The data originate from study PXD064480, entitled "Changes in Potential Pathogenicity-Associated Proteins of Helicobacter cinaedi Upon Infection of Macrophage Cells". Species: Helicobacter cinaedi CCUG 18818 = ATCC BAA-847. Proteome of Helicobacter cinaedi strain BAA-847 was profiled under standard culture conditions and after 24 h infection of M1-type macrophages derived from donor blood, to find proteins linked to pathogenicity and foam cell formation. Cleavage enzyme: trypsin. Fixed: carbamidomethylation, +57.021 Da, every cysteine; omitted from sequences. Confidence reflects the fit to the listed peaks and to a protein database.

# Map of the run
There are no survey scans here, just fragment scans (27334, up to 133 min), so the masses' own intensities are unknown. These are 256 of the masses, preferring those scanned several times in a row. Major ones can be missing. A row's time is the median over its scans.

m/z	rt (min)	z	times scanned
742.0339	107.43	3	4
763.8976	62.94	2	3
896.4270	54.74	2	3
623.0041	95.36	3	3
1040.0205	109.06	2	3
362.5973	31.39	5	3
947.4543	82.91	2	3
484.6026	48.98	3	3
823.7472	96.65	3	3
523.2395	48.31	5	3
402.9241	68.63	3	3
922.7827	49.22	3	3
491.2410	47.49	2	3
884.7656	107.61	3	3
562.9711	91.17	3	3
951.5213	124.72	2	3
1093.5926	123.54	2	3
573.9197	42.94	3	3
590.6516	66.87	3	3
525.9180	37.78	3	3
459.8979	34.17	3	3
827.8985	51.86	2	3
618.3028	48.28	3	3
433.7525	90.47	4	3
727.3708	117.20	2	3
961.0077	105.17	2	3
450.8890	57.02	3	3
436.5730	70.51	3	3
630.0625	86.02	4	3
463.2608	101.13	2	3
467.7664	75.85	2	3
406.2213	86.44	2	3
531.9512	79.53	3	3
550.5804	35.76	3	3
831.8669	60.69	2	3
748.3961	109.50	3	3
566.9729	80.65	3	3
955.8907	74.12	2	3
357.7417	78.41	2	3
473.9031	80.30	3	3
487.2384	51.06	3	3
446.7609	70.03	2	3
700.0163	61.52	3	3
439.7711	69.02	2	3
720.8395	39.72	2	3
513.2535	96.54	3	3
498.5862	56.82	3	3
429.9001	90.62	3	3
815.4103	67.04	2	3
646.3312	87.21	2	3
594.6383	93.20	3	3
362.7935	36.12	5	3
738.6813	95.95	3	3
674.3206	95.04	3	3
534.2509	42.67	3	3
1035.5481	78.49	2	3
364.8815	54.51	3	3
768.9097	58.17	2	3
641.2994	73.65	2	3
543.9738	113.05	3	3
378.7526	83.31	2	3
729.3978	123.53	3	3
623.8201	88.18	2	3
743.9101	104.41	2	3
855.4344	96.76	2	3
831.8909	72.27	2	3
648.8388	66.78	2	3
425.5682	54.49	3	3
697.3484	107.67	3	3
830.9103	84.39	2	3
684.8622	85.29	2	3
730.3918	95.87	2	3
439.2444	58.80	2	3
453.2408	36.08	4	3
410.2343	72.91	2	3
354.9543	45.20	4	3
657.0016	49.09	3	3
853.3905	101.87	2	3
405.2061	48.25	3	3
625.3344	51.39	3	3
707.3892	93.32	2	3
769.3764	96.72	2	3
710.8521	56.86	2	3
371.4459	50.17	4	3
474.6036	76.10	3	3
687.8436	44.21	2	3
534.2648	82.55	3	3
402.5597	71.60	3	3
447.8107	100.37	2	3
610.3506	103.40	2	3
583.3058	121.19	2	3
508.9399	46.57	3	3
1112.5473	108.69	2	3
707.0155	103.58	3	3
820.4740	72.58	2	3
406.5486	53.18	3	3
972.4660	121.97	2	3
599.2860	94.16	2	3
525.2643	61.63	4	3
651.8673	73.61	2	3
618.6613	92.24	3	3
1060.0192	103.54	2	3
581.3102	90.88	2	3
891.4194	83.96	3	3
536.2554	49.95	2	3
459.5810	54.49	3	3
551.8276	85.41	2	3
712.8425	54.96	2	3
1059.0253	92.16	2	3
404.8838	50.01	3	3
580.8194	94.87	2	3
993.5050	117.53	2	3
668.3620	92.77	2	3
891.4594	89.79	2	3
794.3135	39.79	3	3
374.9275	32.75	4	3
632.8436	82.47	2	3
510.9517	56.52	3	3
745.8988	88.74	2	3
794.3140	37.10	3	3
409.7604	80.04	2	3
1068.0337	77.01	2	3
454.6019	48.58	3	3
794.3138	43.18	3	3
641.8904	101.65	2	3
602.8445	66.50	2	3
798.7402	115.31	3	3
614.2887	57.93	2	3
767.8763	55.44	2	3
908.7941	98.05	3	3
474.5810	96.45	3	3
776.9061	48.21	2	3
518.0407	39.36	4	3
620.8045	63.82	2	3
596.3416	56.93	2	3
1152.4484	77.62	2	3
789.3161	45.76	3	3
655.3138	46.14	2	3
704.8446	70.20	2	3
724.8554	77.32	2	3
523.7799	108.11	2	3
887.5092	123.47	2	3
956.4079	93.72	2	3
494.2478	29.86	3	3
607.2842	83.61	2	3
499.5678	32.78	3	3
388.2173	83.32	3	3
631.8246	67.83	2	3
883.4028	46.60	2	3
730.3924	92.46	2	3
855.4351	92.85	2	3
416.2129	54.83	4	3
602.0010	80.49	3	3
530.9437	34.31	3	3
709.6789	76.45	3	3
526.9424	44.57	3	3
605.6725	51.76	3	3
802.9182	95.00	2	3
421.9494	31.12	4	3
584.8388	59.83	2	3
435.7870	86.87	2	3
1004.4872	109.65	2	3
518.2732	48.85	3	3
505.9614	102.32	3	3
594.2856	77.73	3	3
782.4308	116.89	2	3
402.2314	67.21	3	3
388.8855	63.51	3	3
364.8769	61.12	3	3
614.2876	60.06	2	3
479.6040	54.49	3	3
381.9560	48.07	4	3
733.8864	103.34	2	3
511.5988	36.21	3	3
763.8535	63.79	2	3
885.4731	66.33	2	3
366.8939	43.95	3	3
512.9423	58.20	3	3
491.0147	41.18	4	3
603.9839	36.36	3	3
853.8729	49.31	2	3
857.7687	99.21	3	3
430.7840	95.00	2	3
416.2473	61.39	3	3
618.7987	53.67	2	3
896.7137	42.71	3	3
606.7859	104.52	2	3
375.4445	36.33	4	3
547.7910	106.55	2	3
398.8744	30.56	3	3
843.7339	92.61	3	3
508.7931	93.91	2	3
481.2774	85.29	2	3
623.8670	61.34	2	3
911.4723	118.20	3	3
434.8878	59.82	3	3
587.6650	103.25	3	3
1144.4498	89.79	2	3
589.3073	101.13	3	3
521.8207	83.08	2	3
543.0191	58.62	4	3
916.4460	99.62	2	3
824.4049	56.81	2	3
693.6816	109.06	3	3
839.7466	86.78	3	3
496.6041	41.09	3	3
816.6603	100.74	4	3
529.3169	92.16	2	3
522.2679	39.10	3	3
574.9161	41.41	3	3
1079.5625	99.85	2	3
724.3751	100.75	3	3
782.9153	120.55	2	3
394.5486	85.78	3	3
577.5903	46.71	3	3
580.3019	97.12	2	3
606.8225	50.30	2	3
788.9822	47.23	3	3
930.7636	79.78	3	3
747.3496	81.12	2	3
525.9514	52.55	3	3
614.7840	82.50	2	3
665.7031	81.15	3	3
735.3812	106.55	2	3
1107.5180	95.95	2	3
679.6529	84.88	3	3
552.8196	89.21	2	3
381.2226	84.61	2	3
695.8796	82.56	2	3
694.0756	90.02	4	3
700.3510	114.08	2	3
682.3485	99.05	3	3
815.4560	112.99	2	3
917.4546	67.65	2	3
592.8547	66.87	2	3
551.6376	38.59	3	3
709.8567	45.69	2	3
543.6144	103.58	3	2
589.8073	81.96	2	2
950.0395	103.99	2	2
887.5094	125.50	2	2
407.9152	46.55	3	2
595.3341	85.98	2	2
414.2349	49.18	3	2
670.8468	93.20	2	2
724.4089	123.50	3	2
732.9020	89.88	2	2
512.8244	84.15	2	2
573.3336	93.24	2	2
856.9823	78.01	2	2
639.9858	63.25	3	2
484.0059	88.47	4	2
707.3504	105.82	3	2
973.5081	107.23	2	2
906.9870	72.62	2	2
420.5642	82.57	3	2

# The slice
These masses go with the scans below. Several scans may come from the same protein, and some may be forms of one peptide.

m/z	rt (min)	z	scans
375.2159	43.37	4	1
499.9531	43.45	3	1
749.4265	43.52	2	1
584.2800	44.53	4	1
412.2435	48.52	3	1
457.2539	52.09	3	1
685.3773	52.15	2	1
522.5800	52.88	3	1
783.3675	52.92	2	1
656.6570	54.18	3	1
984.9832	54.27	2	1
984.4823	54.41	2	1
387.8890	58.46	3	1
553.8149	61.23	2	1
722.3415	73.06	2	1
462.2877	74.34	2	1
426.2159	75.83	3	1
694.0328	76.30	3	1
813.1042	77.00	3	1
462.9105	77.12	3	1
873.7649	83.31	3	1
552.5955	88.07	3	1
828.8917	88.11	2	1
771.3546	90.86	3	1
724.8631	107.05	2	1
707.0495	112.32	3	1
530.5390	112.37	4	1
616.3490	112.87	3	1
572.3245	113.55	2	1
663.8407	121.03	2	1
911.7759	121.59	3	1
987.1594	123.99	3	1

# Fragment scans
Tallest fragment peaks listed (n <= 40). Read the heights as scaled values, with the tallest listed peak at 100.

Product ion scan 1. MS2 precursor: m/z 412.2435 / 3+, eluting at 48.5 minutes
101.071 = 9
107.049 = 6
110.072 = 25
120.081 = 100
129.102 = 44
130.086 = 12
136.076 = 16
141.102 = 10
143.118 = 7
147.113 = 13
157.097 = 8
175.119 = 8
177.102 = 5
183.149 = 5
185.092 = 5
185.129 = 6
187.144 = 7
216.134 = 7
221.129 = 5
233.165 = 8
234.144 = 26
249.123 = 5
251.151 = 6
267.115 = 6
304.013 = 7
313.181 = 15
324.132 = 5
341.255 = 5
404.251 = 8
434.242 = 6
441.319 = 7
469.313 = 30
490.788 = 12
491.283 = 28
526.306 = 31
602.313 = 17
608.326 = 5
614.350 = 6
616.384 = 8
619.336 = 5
Possible sequences: {"KVIAGFQSGISK": 0.99}
Source protein: Adenine-specific DNA methylase (HCBAA847_0061, A0AAI8MLA1)
Matched peaks:
imm Q	101.071
imm F	120.081
y1-H2O	129.102
y1-NH3	130.086
y1	147.113
internal-IA	185.129
y2-H2O	216.134
y2	234.144
b3	341.255
y4	404.251
a5	441.319
b5	469.313
y5	491.283
y6-NH3	602.313
b6	616.384
y6	619.336

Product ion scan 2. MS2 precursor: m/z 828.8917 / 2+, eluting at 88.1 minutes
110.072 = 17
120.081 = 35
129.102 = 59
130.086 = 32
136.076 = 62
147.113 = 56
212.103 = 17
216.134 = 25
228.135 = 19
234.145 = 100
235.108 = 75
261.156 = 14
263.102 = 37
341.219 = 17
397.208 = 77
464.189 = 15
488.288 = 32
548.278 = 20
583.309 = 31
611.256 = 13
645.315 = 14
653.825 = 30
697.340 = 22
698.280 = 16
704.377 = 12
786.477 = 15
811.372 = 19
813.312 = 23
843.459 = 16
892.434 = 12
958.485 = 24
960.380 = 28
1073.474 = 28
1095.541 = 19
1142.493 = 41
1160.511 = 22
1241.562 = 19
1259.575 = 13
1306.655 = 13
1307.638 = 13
Possible sequences: {"DFSPNHDFISVYSK via the M+1 peak": 0.99}
Source protein: Adenine-specific DNA methylase (HCBAA847_0061, A0AAI8MLA1)
Matched peaks:
imm H	110.072
imm F	120.081
y1-H2O	129.102
y1-NH3	130.086
imm Y	136.076
y1	147.113
internal-PN	212.103
y2-H2O	216.134
y2	234.145
a2	235.108
b2	263.102
y3	397.208
internal-PNHD	464.189
y9^2	548.278
y5	583.309
internal-PNHDF	611.256
y11-NH3^2	645.315
y11^2	653.825
y12^2	697.340
b6	698.280
b7	813.312
y7	843.459
y8	958.485
b8	960.380
b9	1073.474
y9	1095.541
b10-H2O	1142.493
b10	1160.511
b11-H2O	1241.562
b11	1259.575
y11	1306.655

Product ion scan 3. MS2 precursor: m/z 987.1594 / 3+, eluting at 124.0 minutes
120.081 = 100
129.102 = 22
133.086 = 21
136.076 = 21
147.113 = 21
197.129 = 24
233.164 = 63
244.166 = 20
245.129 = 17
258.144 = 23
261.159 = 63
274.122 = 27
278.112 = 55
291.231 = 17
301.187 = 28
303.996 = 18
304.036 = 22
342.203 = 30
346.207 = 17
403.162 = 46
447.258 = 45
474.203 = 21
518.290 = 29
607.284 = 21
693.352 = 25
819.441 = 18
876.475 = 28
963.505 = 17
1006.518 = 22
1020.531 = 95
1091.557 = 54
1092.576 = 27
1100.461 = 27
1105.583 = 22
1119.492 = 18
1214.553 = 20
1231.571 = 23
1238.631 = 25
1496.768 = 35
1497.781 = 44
Possible sequences: {"ICEIASNQDSIILDFFAGSGTSLATAQK via the M+2 peak": 0.99}
Source protein: Adenine-specific DNA methylase (HCBAA847_0061, A0AAI8MLA1)
Matched peaks:
imm F	120.081
y1-H2O	129.102
y1	147.113
y2-NH3	258.144
b2	274.122
internal-ILD	342.203
y3	346.207
b3	403.162
y4	447.258
internal-CEIA	474.203
y5	518.290
y14^2	693.352
y8	819.441
y9	876.475
y10	963.505
y11	1020.531
y12	1091.557
b10-H2O	1100.461
b11	1231.571
y13	1238.631

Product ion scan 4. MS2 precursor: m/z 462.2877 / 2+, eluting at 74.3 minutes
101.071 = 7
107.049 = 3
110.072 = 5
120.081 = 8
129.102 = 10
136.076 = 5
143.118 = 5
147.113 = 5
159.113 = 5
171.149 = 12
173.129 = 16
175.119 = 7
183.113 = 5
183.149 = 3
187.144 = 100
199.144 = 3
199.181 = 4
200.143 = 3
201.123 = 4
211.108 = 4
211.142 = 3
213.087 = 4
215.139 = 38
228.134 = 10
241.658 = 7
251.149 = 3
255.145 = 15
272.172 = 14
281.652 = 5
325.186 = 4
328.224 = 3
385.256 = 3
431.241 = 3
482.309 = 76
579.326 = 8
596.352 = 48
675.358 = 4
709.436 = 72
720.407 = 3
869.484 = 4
Possible sequences: {"TLLNPLPR": 0.99}
Source protein: Adenine-specific DNA methylase (HCBAA847_0061, A0AAI8MLA1)
Matched peaks:
y1	175.119
internal-PL-CO	183.149
a2	187.144
internal-PL	211.142
b2	215.139
internal-LN	228.134
y4^2	241.658
y2-NH3	255.145
y2	272.172
internal-LNP	325.186
b3	328.224
y3	385.256
y4	482.309
y5-NH3	579.326
y5	596.352
y6	709.436

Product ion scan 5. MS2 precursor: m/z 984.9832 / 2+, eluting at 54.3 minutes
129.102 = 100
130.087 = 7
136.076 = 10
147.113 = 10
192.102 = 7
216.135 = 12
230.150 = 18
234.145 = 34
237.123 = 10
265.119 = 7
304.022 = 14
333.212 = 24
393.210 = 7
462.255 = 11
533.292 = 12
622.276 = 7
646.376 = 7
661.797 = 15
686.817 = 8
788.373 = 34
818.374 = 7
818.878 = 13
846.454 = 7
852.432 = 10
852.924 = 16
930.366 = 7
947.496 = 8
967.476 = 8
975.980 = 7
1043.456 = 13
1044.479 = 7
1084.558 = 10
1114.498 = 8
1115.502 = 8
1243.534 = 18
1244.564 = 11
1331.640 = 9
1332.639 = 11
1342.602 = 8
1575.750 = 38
Possible sequences: {"YTKPFSCHTEALAEVSK via the M+1 peak": 0.99}
Source protein: Adenine-specific DNA methylase (HCBAA847_0061, A0AAI8MLA1)
Matched peaks:
y1-H2O	129.102
y1-NH3	130.087
imm Y	136.076
y1	147.113
y2-H2O	216.135
internal-TK	230.150
y2	234.145
a2	237.123
b2	265.119
y3	333.212
b3	393.210
y4	462.255
y5	533.292
y6	646.376
b11^2	661.797
y14^2	788.373
b14^2	818.374
b14^2 M+1	818.878
y8	846.454
y15^2	852.432
y9	947.496
p-NH3^2	975.980
y10	1084.558
y12	1331.640
y12 M+1	1332.639
y14	1575.750

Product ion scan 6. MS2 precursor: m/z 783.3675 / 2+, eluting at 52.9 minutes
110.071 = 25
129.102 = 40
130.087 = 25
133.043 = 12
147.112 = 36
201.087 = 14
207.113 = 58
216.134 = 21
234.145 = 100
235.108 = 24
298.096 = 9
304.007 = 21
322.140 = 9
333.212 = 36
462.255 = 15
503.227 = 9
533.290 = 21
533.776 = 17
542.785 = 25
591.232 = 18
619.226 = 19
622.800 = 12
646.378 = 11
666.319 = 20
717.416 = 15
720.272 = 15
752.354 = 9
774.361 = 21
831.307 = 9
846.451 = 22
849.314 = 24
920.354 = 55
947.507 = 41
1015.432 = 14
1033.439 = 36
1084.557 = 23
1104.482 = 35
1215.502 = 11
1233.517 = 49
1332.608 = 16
Possible sequences: {"SFSCHTEALAEVSK": 0.99}
Source protein: Adenine-specific DNA methylase (HCBAA847_0061, A0AAI8MLA1)
Matched peaks:
imm H	110.071
y1-H2O	129.102
y1-NH3	130.087
imm C(cam)	133.043
y1	147.112
internal-EA	201.087
a2	207.113
y2-H2O	216.134
y2	234.145
b2	235.108
internal-CH	298.096
b3	322.140
y3	333.212
y4	462.255
y5	533.290
y10-H2O^2	533.776
y10^2	542.785
a5	591.232
b5	619.226
y11^2	622.800
y6	646.378
y12^2	666.319
y7	717.416
b6	720.272
p-H2O^2	774.361
b7-H2O	831.307
y8	846.451
b7	849.314
b8	920.354
y9	947.507
b9-H2O	1015.432
b9	1033.439
y10	1084.557
b10	1104.482
b11-H2O	1215.502
b11	1233.517
b12	1332.608

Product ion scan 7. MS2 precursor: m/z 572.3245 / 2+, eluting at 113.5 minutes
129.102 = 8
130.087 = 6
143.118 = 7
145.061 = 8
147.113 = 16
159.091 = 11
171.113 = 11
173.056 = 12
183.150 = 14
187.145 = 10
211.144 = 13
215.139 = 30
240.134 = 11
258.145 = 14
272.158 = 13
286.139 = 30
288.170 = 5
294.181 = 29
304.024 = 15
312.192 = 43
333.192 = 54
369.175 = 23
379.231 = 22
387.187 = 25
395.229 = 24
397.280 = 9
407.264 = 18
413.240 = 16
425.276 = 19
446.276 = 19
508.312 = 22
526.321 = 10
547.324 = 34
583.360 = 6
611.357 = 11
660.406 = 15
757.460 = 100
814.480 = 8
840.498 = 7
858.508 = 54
Possible sequences: {"DGITPLTIWK": 0.99}
Source protein: Adenine-specific DNA methylase (HCBAA847_0061, A0AAI8MLA1)
Matched peaks:
y1-H2O	129.102
y1-NH3	130.087
internal-GI-CO	143.118
a2	145.061
y1	147.113
imm W	159.091
internal-GI	171.113
b2	173.056
internal-PL-CO	183.150
internal-IT-CO	187.145
internal-PL	211.144
internal-IT	215.139
a3	258.145
internal-GIT	272.158
b3	286.139
internal-ITP-H2O	294.181
internal-ITP	312.192
y2	333.192
b4-H2O	369.175
y6^2	379.231
b4	387.187
internal-TPLT	413.240
internal-ITPL	425.276
y3	446.276
y4	547.324
internal-PLTIW	611.357
y5	660.406
y6	757.460
y7-H2O	840.498
y7	858.508

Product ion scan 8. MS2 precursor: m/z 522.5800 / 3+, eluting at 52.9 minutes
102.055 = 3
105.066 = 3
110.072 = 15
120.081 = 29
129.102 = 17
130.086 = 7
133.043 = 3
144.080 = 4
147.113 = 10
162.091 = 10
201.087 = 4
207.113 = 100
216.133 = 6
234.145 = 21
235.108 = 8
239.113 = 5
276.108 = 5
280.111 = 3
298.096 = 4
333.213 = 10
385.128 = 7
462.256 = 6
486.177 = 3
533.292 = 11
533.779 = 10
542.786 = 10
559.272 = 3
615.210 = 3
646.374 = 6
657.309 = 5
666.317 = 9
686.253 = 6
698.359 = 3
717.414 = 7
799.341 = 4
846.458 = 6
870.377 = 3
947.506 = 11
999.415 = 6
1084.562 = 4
Same neutral mass as scan 6, at another charge and at about the same time. The peaks in common include scan 6's y5, y6, y7, y8, y9, y10, y10^2 and y12^2.
Possible sequences: {"SFSCHTEALAEVSK": 0.99}
Source protein: Adenine-specific DNA methylase (HCBAA847_0061, A0AAI8MLA1)
Matched peaks:
imm E	102.055
imm H	110.072
imm F	120.081
y1-H2O	129.102
y1-NH3	130.086
imm C(cam)	133.043
y1	147.113
internal-EA	201.087
a2	207.113
y2-H2O	216.133
y2	234.145
b2	235.108
internal-HT	239.113
internal-CH	298.096
y3	333.213
internal-SCH	385.128
y4	462.256
internal-SCHT	486.177
y5	533.292
y10-H2O^2	533.779
y10^2	542.786
y6	646.374
y12-H2O^2	657.309
y12^2	666.317
y7	717.414
y8	846.458
y9	947.506
y10	1084.562

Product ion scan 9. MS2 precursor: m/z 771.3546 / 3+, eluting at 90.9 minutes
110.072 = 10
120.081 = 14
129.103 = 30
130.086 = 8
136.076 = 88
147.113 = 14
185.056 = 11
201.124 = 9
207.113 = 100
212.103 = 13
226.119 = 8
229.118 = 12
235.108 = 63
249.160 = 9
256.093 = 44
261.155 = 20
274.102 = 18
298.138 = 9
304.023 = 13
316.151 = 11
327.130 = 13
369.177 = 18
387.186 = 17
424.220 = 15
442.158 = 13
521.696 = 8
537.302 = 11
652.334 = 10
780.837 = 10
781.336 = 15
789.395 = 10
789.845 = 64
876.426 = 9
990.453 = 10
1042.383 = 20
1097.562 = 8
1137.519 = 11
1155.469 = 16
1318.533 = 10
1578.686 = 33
Possible sequences: {"AYLDSAIPNDDFNSHDIYNK": 0.99}
Source protein: Adenine-specific DNA methylase (HCBAA847_0061, A0AAI8MLA1)
Matched peaks:
imm H	110.072
imm F	120.081
y1-H2O	129.103
y1-NH3	130.086
imm Y	136.076
y1	147.113
internal-LD-CO	201.124
a2	207.113
internal-PN	212.103
internal-LD	229.118
b2	235.108
internal-DSA-H2O	256.093
y2	261.155
internal-DSA	274.102
internal-LDS-H2O	298.138
internal-LDS	316.151
internal-PND	327.130
internal-LDSA	387.186
y3	424.220
internal-PNDD	442.158
y4	537.302
y5	652.334
y13-H2O^2	780.837
y13-NH3^2	781.336
y6	789.395
y13^2	789.845
y7	876.426
y8	990.453
y9	1137.519
y13	1578.686

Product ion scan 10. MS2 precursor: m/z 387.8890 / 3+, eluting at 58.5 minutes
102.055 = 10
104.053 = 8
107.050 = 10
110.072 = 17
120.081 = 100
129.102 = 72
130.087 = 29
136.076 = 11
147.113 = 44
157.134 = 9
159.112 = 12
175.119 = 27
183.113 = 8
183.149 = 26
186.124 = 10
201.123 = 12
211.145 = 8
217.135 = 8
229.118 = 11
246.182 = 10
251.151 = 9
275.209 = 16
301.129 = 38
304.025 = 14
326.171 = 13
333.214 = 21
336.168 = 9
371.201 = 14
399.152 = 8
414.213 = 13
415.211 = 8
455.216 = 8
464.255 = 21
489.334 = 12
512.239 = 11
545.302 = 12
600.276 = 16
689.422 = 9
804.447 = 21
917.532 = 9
Possible sequences: {"FPLDEATIKK": 0.99}
Source protein: Adenine-specific DNA methylase (HCBAA847_0061, A0AAI8MLA1)
Matched peaks:
imm E	102.055
imm F	120.081
y1-H2O	129.102
y1-NH3	130.087
y1	147.113
a2	217.135
y2	275.209
internal-PLD	326.171
internal-PLDE	455.216
y4	489.334
y6	689.422
y7	804.447
y8	917.532

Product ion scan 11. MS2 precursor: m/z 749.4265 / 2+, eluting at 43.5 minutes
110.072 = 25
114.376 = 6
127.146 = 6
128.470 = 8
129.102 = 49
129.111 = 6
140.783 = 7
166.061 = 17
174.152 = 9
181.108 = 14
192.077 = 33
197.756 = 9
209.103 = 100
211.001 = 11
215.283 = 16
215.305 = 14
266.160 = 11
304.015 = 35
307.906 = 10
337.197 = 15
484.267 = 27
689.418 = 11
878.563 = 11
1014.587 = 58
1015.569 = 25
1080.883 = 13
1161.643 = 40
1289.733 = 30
Possible sequences: {"AHKFPLDEATIKK": 0.90}
Source protein: Adenine-specific DNA methylase (HCBAA847_0061, A0AAI8MLA1)
Matched peaks:
imm H	110.072
y1-H2O	129.102
a2	181.108
b2	209.103
internal-HK	266.160
b3	337.197
b4	484.267
y6	689.418
y9	1014.587
y10	1161.643
y11	1289.733

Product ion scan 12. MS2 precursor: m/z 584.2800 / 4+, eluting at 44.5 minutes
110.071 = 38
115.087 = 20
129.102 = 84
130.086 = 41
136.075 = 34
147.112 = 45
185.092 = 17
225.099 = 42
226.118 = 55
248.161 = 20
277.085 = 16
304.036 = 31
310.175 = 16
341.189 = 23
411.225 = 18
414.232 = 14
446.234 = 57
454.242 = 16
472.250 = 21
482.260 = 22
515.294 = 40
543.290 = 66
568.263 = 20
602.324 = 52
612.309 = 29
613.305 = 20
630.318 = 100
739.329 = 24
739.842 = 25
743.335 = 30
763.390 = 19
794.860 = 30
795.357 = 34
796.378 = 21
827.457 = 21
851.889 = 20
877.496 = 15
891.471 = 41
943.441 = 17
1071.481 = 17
Possible sequences: {"RDISASPQYDKEAQCTATYK via the M+2 peak": 0.99}
Source protein: Adenine-specific DNA methylase (HCBAA847_0061, A0AAI8MLA1)
Matched peaks:
y1-H2O	129.102
y1-NH3	130.086
imm Y	136.075
y1	147.112
internal-SP	185.092
internal-PQ	226.118
y2	310.175
y3	411.225
b4-H2O	454.242
b4	472.250
y4	482.260
a5	515.294
b5	543.290
y14^3	568.263
a6	602.324
b6-H2O	612.309
b6	630.318
y12^2	739.329
y6	743.335
y13-NH3^2	794.860
y13-NH3^2 M+1	795.357
y14^2	851.889
y9	1071.481

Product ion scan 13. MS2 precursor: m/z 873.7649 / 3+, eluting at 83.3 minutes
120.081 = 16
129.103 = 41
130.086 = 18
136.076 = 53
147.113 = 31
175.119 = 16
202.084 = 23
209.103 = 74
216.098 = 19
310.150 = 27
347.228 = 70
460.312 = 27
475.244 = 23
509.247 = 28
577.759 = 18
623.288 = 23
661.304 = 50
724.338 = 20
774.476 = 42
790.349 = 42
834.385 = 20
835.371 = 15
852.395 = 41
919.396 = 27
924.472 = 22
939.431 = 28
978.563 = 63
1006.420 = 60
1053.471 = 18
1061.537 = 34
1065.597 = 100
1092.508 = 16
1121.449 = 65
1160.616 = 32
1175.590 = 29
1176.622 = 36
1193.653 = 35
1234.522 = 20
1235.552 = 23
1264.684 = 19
Possible sequences: {"AHTAQNTQSNTSNAQSGFSNLLSIK": 0.99}
Source protein: Adenine-specific DNA methylase (HCBAA847_0061, A0AAI8MLA1)
Matched peaks:
imm F	120.081
y1-H2O	129.103
y1-NH3	130.086
y1	147.113
internal-SN	202.084
b2	209.103
internal-NT	216.098
b3	310.150
y3	347.228
y4	460.312
b5	509.247
b11^2	577.759
b6	623.288
b7	724.338
y7	774.476
b8-H2O	834.385
b8-NH3	835.371
b8	852.395
b9	939.431
y9	978.563
b10	1053.471
y10	1065.597
y11-NH3	1176.622
y11	1193.653
y12	1264.684
Probable co-eluting peptide: IKDAVNCQYYEIDSEEGEWNR (3+), giving y1 175.119, y3 475.244, y5 661.304, y6 790.349, y8 1006.420, b9 1092.508, y9 1121.449

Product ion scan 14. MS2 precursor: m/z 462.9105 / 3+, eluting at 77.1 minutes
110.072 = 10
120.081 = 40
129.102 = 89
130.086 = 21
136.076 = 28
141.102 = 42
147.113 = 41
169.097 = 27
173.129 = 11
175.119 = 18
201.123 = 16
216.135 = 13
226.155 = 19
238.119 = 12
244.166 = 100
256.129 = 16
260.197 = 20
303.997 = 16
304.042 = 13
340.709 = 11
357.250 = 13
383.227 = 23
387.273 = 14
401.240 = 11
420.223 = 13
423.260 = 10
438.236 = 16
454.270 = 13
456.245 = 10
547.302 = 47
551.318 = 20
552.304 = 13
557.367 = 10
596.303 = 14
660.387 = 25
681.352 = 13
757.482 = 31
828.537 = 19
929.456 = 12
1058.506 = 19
Possible sequences: {"LSKETFEEYLK": 0.99}
Source protein: Adenine-specific DNA methylase (HCBAA847_0061, A0AAI8MLA1)
Matched peaks:
imm F	120.081
y1-H2O	129.102
y1-NH3	130.086
imm Y	136.076
y1	147.113
a2	173.129
b2	201.123
y2	260.197
y3	423.260
y4	552.304
y5	681.352
y7	929.456
y8	1058.506

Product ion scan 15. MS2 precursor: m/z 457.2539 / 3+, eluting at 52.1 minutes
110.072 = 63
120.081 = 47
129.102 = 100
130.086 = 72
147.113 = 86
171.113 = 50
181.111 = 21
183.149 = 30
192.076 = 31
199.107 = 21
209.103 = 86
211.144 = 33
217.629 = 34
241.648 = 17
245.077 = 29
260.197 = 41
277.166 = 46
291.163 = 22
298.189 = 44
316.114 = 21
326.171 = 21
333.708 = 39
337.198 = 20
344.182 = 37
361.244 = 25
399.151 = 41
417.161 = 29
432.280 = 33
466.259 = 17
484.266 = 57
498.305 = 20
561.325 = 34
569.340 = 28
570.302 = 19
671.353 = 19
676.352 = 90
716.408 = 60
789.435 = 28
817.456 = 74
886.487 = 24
Against scan 11, the neutral mass is about 128.10 Da lighter. The peaks in common include scan 11's b2, b3 and b4. Moved by the same mass: scan 11's y6 to 561.325 (y5 here), y9 to 886.487 (y8 here).
Possible sequences: {"AHKFPLDEATIK": 0.99}
Source protein: Adenine-specific DNA methylase (HCBAA847_0061, A0AAI8MLA1)
Matched peaks:
imm H	110.072
imm F	120.081
y1-H2O	129.102
y1-NH3	130.086
y1	147.113
internal-PL-CO	183.149
b2	209.103
internal-PL	211.144
internal-DE	245.077
y2	260.197
b5^2	291.163
internal-DEA	316.114
internal-PLD	326.171
b3	337.198
y3	361.244
internal-DEAT	417.161
y4	432.280
b4-H2O	466.259
b4	484.266
y5	561.325
y6	676.352
y7	789.435
y8	886.487

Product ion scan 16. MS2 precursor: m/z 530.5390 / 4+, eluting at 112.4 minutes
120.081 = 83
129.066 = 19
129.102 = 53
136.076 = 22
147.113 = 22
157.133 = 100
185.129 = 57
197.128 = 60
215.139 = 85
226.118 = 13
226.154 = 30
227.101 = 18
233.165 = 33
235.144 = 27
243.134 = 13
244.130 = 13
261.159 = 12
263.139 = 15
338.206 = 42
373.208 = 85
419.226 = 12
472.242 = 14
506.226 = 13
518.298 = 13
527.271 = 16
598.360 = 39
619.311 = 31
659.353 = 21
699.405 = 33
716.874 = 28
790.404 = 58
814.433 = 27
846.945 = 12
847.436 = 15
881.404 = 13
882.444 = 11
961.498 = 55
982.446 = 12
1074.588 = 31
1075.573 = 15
Possible sequences: {"EILALFDDKLFDTPKPEK": 0.99}
Source protein: Adenine-specific DNA methylase (HCBAA847_0061, A0AAI8MLA1)
Matched peaks:
imm F	120.081
y1-H2O	129.102
y1	147.113
internal-LA-CO	157.133
internal-LA	185.129
a2	215.139
internal-PK	226.154
internal-PE	227.101
internal-LF-CO	233.165
b2	243.134
internal-DK	244.130
internal-LF	261.159
b3-H2O	338.206
y3	373.208
y8-H2O^2	472.242
internal-FDDK	506.226
y13^3	527.271
y5	598.360
y11^2	659.353
y6	699.405
y12^2	716.874
y13^2	790.404
y7	814.433
y14^2	846.945
y8	961.498
y9	1074.588

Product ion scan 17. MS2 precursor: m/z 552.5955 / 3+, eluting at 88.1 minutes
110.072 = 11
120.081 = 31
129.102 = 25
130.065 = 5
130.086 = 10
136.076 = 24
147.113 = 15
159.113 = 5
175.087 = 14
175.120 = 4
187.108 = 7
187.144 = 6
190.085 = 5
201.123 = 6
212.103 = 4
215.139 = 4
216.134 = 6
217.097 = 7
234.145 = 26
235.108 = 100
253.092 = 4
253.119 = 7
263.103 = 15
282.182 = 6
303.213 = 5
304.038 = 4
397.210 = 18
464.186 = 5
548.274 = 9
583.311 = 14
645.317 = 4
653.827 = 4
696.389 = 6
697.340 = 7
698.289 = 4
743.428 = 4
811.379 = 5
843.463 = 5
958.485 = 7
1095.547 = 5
Possible sequences: {"DFSPNHDFISVYSK": 0.99}
Source protein: Adenine-specific DNA methylase (HCBAA847_0061, A0AAI8MLA1)
Matched peaks:
imm H	110.072
imm F	120.081
y1-H2O	129.102
y1-NH3	130.086
imm Y	136.076
y1	147.113
internal-SV-CO	159.113
internal-SV	187.108
internal-IS	201.123
internal-PN	212.103
y2-H2O	216.134
y2	234.145
a2	235.108
internal-HD	253.092
b2	263.103
y3	397.210
internal-PNHD	464.186
y9^2	548.274
y5	583.311
y11-NH3^2	645.317
y11^2	653.827
y6	696.389
y12^2	697.340
b6	698.289
y7	843.463
y8	958.485
y9	1095.547

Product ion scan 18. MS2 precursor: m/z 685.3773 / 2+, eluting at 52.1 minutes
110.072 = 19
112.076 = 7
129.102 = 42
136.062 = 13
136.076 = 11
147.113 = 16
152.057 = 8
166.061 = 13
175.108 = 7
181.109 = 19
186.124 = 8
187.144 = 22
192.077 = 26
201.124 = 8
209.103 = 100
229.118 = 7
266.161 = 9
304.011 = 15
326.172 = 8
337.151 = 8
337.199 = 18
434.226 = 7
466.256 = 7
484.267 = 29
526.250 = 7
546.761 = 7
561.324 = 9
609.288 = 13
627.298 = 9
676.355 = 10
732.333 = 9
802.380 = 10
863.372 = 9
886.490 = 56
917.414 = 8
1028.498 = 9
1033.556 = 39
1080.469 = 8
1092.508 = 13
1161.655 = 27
The same neutral mass as scan 15, at another charge and at about the same time. Recurring here: that scan's b2, b3, b4, y1, y5, y6 and y8.
Possible sequences: {"AHKFPLDEATIK": 0.99}
Source protein: Adenine-specific DNA methylase (HCBAA847_0061, A0AAI8MLA1)
Matched peaks:
imm H	110.072
y1-H2O	129.102
y1	147.113
a2	181.109
internal-LD-CO	201.124
b2	209.103
internal-LD	229.118
internal-HK	266.161
internal-PLD	326.172
b3	337.199
b4-H2O	466.256
b4	484.267
internal-PLDEA	526.250
y5	561.324
internal-PLDEAT	627.298
y6	676.355
y8	886.490
y9	1033.556
y10	1161.655

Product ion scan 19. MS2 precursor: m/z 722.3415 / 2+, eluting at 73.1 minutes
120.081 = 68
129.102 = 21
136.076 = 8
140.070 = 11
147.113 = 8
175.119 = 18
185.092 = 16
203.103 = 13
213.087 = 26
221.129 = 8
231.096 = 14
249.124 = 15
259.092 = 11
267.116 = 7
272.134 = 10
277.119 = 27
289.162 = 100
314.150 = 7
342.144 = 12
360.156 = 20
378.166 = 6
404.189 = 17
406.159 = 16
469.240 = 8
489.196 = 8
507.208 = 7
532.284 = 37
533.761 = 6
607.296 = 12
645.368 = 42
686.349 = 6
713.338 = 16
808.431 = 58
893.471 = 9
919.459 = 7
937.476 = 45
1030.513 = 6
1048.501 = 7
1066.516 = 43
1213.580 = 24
Possible sequences: {"ETFEEYLKDNR": 0.99}
Source protein: Adenine-specific DNA methylase (HCBAA847_0061, A0AAI8MLA1)
Matched peaks:
imm F	120.081
imm Y	136.076
y1	175.119
a2	203.103
b2-H2O	213.087
internal-TF-CO	221.129
b2	231.096
internal-TF	249.124
internal-EE	259.092
y2-NH3	272.134
internal-FE	277.119
y2	289.162
b3-H2O	360.156
b3	378.166
y3	404.189
internal-FEE	406.159
y7^2	469.240
b4-H2O	489.196
b4	507.208
y4	532.284
y8^2	533.761
y9^2	607.296
y5	645.368
p-H2O^2	713.338
y6	808.431
y7-H2O	919.459
y7	937.476
y8-H2O	1048.501
y8	1066.516
y9	1213.580

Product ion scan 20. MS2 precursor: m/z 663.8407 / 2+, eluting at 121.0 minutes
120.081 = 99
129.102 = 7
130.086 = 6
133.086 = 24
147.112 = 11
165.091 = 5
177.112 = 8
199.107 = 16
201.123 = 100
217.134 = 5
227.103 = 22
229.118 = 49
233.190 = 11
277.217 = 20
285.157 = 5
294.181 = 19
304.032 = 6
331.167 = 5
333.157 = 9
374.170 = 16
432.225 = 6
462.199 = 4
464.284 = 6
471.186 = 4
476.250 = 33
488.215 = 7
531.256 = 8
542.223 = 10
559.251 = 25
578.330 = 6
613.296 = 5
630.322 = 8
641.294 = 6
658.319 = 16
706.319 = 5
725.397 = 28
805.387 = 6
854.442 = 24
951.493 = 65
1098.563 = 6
Possible sequences: {"DLFPEFNAVFK": 0.99}
Source protein: Adenine-specific DNA methylase (HCBAA847_0061, A0AAI8MLA1)
Matched peaks:
imm F	120.081
y1-H2O	129.102
y1-NH3	130.086
y1	147.112
internal-PE-CO	199.107
a2	201.123
internal-PE	227.103
b2	229.118
internal-NAV	285.157
y2	294.181
internal-FNA	333.157
internal-FPE	374.170
internal-FNAV	432.225
internal-EFNA	462.199
y4	464.284
y8^2	476.250
internal-PEFN	488.215
internal-PEFNA	559.251
y5	578.330
internal-PEFNAV	658.319
y6	725.397
y7	854.442
y8	951.493
y9	1098.563

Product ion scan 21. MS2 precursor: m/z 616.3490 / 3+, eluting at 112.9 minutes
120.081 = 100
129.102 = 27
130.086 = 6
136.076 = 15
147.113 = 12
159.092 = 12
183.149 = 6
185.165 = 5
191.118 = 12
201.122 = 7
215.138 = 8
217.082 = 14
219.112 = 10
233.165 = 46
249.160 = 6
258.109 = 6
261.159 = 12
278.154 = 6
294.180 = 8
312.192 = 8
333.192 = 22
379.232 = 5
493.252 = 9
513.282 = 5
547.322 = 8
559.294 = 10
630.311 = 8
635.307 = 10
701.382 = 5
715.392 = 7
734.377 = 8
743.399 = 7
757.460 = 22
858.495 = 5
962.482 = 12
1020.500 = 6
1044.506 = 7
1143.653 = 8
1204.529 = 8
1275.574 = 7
Compared with scan 7, this peptide measures about 703.39 Da heavier. Recurring here: that scan's y1, y2, y4, y6, y6^2 and y7.
Possible sequences: {"FLSEVKDGITPLTIWK": 0.99}
Source protein: Adenine-specific DNA methylase (HCBAA847_0061, A0AAI8MLA1)
Matched peaks:
imm F	120.081
y1-H2O	129.102
y1-NH3	130.086
y1	147.113
imm W	159.092
internal-LS	201.122
internal-IT	215.138
internal-SE	217.082
a2	233.165
b2	261.159
internal-ITP-H2O	294.180
internal-ITP	312.192
y2	333.192
y6^2	379.232
y4	547.322
b13^2	701.382
y6	757.460
y7	858.495
y10	1143.653

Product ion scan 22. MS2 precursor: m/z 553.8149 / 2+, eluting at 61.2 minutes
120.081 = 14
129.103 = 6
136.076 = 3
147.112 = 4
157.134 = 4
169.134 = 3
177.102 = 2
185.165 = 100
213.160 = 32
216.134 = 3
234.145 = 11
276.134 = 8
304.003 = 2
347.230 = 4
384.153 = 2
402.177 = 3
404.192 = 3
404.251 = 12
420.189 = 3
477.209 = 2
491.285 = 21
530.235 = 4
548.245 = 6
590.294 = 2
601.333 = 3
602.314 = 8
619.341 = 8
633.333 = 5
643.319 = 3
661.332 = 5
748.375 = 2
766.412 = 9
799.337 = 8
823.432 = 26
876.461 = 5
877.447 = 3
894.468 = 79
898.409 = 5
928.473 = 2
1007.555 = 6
Compared with scan 1, this peptide measures about 128.09 Da lighter. Recurring here: scan 1's y1, y2, y4, y5 and y6. Moved by the same mass: that scan's b3 to 213.160 (b2 here).
Possible sequences: {"VIAGFQSGISK": 0.99}
Source protein: Adenine-specific DNA methylase (HCBAA847_0061, A0AAI8MLA1)
Matched peaks:
imm F	120.081
y1-H2O	129.103
y1	147.112
a2	185.165
b2	213.160
y2-H2O	216.134
y2	234.145
internal-FQ	276.134
y3	347.230
internal-AGFQ	404.192
y4	404.251
internal-GFQS	420.189
y5	491.285
y6-H2O	601.333
y6-NH3	602.314
y6	619.341
y7	766.412
y8	823.432
y9-H2O	876.461
y9-NH3	877.447
y9	894.468
y10	1007.555

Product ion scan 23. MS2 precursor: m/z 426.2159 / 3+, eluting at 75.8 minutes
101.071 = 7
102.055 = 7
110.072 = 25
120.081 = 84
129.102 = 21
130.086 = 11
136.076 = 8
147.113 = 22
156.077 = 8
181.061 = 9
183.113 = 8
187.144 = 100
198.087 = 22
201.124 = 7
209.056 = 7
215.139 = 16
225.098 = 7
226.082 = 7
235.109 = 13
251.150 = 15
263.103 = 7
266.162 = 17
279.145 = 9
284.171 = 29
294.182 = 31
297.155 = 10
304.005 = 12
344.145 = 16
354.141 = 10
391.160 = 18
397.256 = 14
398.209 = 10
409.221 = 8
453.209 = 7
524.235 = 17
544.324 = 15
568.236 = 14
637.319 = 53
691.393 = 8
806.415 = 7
Possible sequences: {"QNEVDFFIHK": 0.99}
Source protein: Adenine-specific DNA methylase (HCBAA847_0061, A0AAI8MLA1)
Matched peaks:
a1	101.071
imm E	102.055
imm H	110.072
imm F	120.081
y1-H2O	129.102
y1-NH3	130.086
y1	147.113
b2-H2O	225.098
b2-NH3	226.082
y2-H2O	266.162
y2	284.171
internal-EVD	344.145
b3-H2O	354.141
y3	397.256
b4-H2O	453.209
y4	544.324
b5-H2O	568.236
y5	691.393
y6	806.415

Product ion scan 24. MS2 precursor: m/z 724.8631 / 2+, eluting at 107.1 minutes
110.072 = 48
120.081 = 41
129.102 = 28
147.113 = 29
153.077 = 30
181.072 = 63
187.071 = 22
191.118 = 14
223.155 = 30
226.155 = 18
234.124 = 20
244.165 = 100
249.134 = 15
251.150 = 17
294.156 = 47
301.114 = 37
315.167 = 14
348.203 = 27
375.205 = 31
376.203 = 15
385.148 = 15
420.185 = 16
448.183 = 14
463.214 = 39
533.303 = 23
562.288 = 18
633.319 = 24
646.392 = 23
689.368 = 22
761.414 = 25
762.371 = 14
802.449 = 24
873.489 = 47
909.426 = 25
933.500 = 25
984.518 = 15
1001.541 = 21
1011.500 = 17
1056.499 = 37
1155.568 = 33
Possible sequences: {"ADNFQALNSLMPK": 0.99}
Source protein: Adenine-specific DNA methylase (HCBAA847_0061, A0AAI8MLA1)
Matched peaks:
imm F	120.081
y1-H2O	129.102
y1	147.113
b2	187.071
y2-H2O	226.155
y2	244.165
b3	301.114
internal-LNS	315.167
y3	375.205
a4	420.185
b4	448.183
y6	689.368
y7	802.449
y8	873.489
y9-NH3	984.518
y9	1001.541

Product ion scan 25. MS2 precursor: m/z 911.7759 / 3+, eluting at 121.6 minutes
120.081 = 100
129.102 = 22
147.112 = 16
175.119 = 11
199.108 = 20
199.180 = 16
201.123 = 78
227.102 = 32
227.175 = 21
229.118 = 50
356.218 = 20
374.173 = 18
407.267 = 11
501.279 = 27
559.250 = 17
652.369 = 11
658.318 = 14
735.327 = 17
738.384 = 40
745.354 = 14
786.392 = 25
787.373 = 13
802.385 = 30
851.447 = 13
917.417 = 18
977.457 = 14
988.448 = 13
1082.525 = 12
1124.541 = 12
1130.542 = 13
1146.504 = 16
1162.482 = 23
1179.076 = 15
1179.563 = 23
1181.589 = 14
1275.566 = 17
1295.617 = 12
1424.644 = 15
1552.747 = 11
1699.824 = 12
Possible sequences: {"DLFPEFNAVFKENSNELSEDFIK via the M+1 peak": 0.99}
Source protein: Adenine-specific DNA methylase (HCBAA847_0061, A0AAI8MLA1)
Matched peaks:
imm F	120.081
y1-H2O	129.102
y1	147.112
internal-PE-CO	199.108
a2	201.123
internal-PE	227.102
b2	229.118
internal-FPE	374.173
y3	407.267
internal-PEFNA	559.250
internal-PEFNAV	658.318
y7	851.447
b8-NH3	917.417
y19^2	1130.542
y20^2	1179.076
y10	1181.589
y11	1295.617
y12	1424.644
y13	1552.747
y14	1699.824

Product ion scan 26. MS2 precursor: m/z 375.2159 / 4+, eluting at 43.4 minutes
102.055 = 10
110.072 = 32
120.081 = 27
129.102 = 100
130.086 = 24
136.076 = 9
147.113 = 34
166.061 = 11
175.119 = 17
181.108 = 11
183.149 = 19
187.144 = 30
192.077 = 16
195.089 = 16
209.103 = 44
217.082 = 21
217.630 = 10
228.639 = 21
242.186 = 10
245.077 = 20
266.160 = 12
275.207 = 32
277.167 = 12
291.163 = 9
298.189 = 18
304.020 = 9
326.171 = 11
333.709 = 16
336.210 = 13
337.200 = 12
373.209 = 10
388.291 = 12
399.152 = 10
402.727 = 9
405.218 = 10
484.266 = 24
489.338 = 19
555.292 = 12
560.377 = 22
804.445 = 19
The same neutral mass as scan 11, in a different charge state and at about the same time. Shared peaks include scan 11's b2, b3 and b4.
Possible sequences: {"AHKFPLDEATIKK": 0.99}
Source protein: Adenine-specific DNA methylase (HCBAA847_0061, A0AAI8MLA1)
Matched peaks:
imm E	102.055
imm H	110.072
imm F	120.081
y1-H2O	129.102
y1-NH3	130.086
y1	147.113
a2	181.108
b2	209.103
internal-DE-CO	217.082
internal-IK	242.186
internal-DE	245.077
internal-HK	266.160
y2	275.207
b5^2	291.163
internal-PLD	326.171
y6-H2O^2	336.210
b3	337.200
y3	388.291
y7^2	402.727
b7^2	405.218
b4	484.266
y4	489.338
y5	560.377
y7	804.445

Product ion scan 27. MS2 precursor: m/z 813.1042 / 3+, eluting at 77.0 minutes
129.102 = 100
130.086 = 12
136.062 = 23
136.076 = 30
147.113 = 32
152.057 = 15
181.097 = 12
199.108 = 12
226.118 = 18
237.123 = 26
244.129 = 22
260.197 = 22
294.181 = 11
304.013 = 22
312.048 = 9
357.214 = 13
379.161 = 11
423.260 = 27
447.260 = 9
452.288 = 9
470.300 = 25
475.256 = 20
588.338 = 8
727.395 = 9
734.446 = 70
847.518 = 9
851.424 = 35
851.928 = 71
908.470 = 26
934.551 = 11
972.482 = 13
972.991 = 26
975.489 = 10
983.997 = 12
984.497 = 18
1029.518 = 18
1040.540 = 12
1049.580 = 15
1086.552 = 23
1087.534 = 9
Possible sequences: {"LDKIEQTSTDKQDSIPTIYIK via the M+1 peak": 0.99}
Source protein: Adenine-specific DNA methylase (HCBAA847_0061, A0AAI8MLA1)
Matched peaks:
y1-H2O	129.102
y1-NH3	130.086
imm Y	136.076
y1	147.113
internal-PT-H2O	181.097
internal-PT	199.108
internal-DK	244.129
y2	260.197
b3	357.214
y3	423.260
b4-H2O	452.288
b4	470.300
internal-PTIY	475.256
internal-PTIYI	588.338
b6	727.395
y6	734.446
y7	847.518
b15^2	851.928
y8	934.551
y17-NH3^2	975.489
y17^2	983.997
y17^2 M+1	984.497
y18^2	1040.540
y9	1049.580

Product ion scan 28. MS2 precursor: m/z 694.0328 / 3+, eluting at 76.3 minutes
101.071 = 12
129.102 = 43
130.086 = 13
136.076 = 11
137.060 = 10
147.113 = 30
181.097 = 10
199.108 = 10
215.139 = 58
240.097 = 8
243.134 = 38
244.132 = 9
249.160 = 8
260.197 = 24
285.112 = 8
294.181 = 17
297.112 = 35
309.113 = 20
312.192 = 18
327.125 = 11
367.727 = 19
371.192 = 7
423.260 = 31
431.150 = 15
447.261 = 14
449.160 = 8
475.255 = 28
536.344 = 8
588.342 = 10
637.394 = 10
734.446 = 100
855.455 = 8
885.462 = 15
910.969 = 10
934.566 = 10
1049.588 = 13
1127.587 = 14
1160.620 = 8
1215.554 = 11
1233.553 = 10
Possible sequences: {"IEQTSTDKQDSIPTIYIK": 0.99}
Source protein: Adenine-specific DNA methylase (HCBAA847_0061, A0AAI8MLA1)
Matched peaks:
imm Q	101.071
y1-H2O	129.102
y1-NH3	130.086
imm Y	136.076
y1	147.113
internal-PT-H2O	181.097
internal-PT	199.108
a2	215.139
b2	243.134
internal-DK	244.132
y2	260.197
internal-IPT-H2O	294.181
internal-IPT	312.192
y6^2	367.727
b3	371.192
y3	423.260
internal-PTIY	475.255
y4	536.344
internal-PTIYI	588.342
y5	637.394
y6	734.446
y15^2	855.455
y16-NH3^2	910.969
y8	934.566
y9	1049.588
y10-NH3	1160.620
b11-H2O	1215.554
b11	1233.553

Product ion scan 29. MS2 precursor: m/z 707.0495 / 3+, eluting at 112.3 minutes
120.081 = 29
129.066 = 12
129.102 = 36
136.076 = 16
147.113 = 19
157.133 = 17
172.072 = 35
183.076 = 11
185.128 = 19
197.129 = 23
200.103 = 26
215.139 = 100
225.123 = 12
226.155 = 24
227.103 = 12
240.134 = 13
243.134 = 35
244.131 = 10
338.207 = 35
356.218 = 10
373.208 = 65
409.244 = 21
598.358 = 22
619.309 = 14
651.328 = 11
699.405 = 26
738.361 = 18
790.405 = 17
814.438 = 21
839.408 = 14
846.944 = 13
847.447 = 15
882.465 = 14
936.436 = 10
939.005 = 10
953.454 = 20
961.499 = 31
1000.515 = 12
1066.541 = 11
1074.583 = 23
The same neutral mass as scan 16, at another charge and at about the same time. Recurring here: scan 16's y3, y5, y6, y7, y8, y9, y13^2 and y14^2.
Possible sequences: {"EILALFDDKLFDTPKPEK": 0.99}
Source protein: Adenine-specific DNA methylase (HCBAA847_0061, A0AAI8MLA1)
Matched peaks:
imm F	120.081
y1-H2O	129.102
y1	147.113
internal-LA-CO	157.133
internal-LA	185.128
a2	215.139
b2-H2O	225.123
internal-PK	226.155
internal-PE	227.103
b2	243.134
internal-DK	244.131
b3-H2O	338.207
b3	356.218
y3	373.208
b4-H2O	409.244
y5	598.358
y6	699.405
y13^2	790.405
y7	814.438
y14^2	846.944
y14^2 M+1	847.447
y15^2	882.465
y16^2	939.005
y8	961.499
y9	1074.583

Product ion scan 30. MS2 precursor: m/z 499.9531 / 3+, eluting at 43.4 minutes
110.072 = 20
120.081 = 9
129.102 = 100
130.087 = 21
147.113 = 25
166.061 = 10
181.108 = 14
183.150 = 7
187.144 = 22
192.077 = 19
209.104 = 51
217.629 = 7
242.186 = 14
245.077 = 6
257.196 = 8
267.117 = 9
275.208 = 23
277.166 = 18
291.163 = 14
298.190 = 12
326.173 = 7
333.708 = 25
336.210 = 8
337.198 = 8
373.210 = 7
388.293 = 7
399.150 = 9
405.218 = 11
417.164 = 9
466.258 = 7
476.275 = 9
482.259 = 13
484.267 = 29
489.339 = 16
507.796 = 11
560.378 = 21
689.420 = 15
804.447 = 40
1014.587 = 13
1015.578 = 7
Same neutral mass as scan 11, at another charge and at about the same time. The peaks in common include that scan's b2, b3, b4, y6 and y9.
Possible sequences: {"AHKFPLDEATIKK": 0.99}
Source protein: Adenine-specific DNA methylase (HCBAA847_0061, A0AAI8MLA1)
Matched peaks:
imm H	110.072
imm F	120.081
y1-H2O	129.102
y1-NH3	130.087
y1	147.113
a2	181.108
b2	209.104
internal-IK	242.186
internal-DE	245.077
y2-H2O	257.196
y2	275.208
b5^2	291.163
internal-PLD	326.173
y6-H2O^2	336.210
b3	337.198
y3	388.293
b7^2	405.218
internal-DEAT	417.164
b4-H2O	466.258
y12^3	476.275
b4	484.267
y4	489.339
y9^2	507.796
y5	560.378
y6	689.420
y7	804.447
y9	1014.587

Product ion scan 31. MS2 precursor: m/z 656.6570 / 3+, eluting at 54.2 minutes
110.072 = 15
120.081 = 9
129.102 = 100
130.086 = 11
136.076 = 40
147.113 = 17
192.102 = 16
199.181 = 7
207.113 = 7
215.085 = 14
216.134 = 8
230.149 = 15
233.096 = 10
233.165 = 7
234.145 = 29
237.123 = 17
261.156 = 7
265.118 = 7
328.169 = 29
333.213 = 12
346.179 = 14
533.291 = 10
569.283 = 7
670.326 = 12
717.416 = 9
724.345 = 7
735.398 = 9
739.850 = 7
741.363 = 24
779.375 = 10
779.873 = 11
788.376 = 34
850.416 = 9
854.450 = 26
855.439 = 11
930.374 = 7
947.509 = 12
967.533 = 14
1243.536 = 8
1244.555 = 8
Possible sequences: {"YTKPFSCHTEALAEVSK": 0.99}
Source protein: Adenine-specific DNA methylase (HCBAA847_0061, A0AAI8MLA1)
Matched peaks:
imm H	110.072
imm F	120.081
y1-H2O	129.102
y1-NH3	130.086
imm Y	136.076
y1	147.113
y2-H2O	216.134
internal-TK	230.149
y2	234.145
a2	237.123
b2	265.118
y3	333.213
y5	533.291
y7	717.416
y13^2	739.850
y14-H2O^2	779.375
y14-H2O^2 M+1	779.873
y14^2	788.376
y9	947.509

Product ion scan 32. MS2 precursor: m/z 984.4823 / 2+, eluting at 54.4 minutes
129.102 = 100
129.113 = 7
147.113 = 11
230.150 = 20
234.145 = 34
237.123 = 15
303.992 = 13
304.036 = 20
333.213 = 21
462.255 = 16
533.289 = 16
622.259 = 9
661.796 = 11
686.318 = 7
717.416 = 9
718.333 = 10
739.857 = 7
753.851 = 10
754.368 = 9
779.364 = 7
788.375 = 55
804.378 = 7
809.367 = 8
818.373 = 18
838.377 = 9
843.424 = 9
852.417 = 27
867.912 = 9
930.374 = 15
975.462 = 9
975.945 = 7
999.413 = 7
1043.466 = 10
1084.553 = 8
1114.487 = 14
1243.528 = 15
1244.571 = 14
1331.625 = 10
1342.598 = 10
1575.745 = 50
The same neutral mass as scan 31, at another charge and at about the same time. Recurring here: that scan's y1, y2, y3, y5, y7, y13^2 and y14^2.
Possible sequences: {"YTKPFSCHTEALAEVSK": 0.99}
Source protein: Adenine-specific DNA methylase (HCBAA847_0061, A0AAI8MLA1)
Matched peaks:
y1-H2O	129.102
y1	147.113
internal-TK	230.150
y2	234.145
a2	237.123
y3	333.213
y4	462.255
y5	533.289
b11^2	661.796
y7	717.416
b12^2	718.333
y13^2	739.857
b13^2	753.851
y14-H2O^2	779.364
y14^2	788.375
b14-H2O^2	809.367
b14^2	818.373
y15-H2O^2	843.424
y15^2	852.417
b15^2	867.912
p-H2O^2	975.462
y10	1084.553
y11	1244.571
y12	1331.625
y14	1575.745

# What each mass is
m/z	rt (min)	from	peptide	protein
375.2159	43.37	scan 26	AHKFPLDEATIKK	Adenine-specific DNA methylase (A0AAI8MLA1)
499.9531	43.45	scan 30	AHKFPLDEATIKK	Adenine-specific DNA methylase (A0AAI8MLA1)
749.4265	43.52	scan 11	AHKFPLDEATIKK	Adenine-specific DNA methylase (A0AAI8MLA1)
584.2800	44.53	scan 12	RDISASPQYDKEAQCTATYK via the M+2 peak	Adenine-specific DNA methylase (A0AAI8MLA1)
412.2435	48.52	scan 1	KVIAGFQSGISK	Adenine-specific DNA methylase (A0AAI8MLA1)
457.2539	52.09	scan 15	AHKFPLDEATIK	Adenine-specific DNA methylase (A0AAI8MLA1)
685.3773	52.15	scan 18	AHKFPLDEATIK	Adenine-specific DNA methylase (A0AAI8MLA1)
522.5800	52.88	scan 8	SFSCHTEALAEVSK	Adenine-specific DNA methylase (A0AAI8MLA1)
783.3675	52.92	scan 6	SFSCHTEALAEVSK	Adenine-specific DNA methylase (A0AAI8MLA1)
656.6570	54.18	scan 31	YTKPFSCHTEALAEVSK	Adenine-specific DNA methylase (A0AAI8MLA1)
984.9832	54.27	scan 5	YTKPFSCHTEALAEVSK via the M+1 peak	Adenine-specific DNA methylase (A0AAI8MLA1)
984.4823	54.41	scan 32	YTKPFSCHTEALAEVSK	Adenine-specific DNA methylase (A0AAI8MLA1)
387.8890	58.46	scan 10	FPLDEATIKK	Adenine-specific DNA methylase (A0AAI8MLA1)
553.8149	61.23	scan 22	VIAGFQSGISK	Adenine-specific DNA methylase (A0AAI8MLA1)
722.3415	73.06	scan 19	ETFEEYLKDNR	Adenine-specific DNA methylase (A0AAI8MLA1)
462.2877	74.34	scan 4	TLLNPLPR	Adenine-specific DNA methylase (A0AAI8MLA1)
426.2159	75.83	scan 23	QNEVDFFIHK	Adenine-specific DNA methylase (A0AAI8MLA1)
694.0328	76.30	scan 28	IEQTSTDKQDSIPTIYIK	Adenine-specific DNA methylase (A0AAI8MLA1)
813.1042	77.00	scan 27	LDKIEQTSTDKQDSIPTIYIK via the M+1 peak	Adenine-specific DNA methylase (A0AAI8MLA1)
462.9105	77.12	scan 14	LSKETFEEYLK	Adenine-specific DNA methylase (A0AAI8MLA1)
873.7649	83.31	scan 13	AHTAQNTQSNTSNAQSGFSNLLSIK	Adenine-specific DNA methylase (A0AAI8MLA1)
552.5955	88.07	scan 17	DFSPNHDFISVYSK	Adenine-specific DNA methylase (A0AAI8MLA1)
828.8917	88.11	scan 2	DFSPNHDFISVYSK via the M+1 peak	Adenine-specific DNA methylase (A0AAI8MLA1)
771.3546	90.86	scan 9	AYLDSAIPNDDFNSHDIYNK	Adenine-specific DNA methylase (A0AAI8MLA1)
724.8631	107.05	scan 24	ADNFQALNSLMPK	Adenine-specific DNA methylase (A0AAI8MLA1)
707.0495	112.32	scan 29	EILALFDDKLFDTPKPEK	Adenine-specific DNA methylase (A0AAI8MLA1)
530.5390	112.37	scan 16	EILALFDDKLFDTPKPEK	Adenine-specific DNA methylase (A0AAI8MLA1)
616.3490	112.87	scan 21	FLSEVKDGITPLTIWK	Adenine-specific DNA methylase (A0AAI8MLA1)
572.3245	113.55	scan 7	DGITPLTIWK	Adenine-specific DNA methylase (A0AAI8MLA1)
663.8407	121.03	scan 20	DLFPEFNAVFK	Adenine-specific DNA methylase (A0AAI8MLA1)
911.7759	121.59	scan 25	DLFPEFNAVFKENSNELSEDFIK via the M+1 peak	Adenine-specific DNA methylase (A0AAI8MLA1)
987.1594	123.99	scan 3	ICEIASNQDSIILDFFAGSGTSLATAQK via the M+2 peak	Adenine-specific DNA methylase (A0AAI8MLA1)

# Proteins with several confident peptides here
- Scans 1, 2, 3, 4, 5, 6, 7, 8, 9, 10, 11, 12, 13, 14, 15, 16, 17, 18, 19, 20, 21, 22, 23, 24, 25, 26, 27, 28, 29, 30, 31 and 32: 24 peptides of Adenine-specific DNA methylase (HCBAA847_0061, A0AAI8MLA1). These scans cover residues 26-50, 59-78, 169-189, 195-217, 221-233, 241-250, 433-446, 525-537, 633-646, 651-658, 713-726, 741-756, 769-786, 791-818, 842-853, 887-903 and 909-928 of its 1032 residues.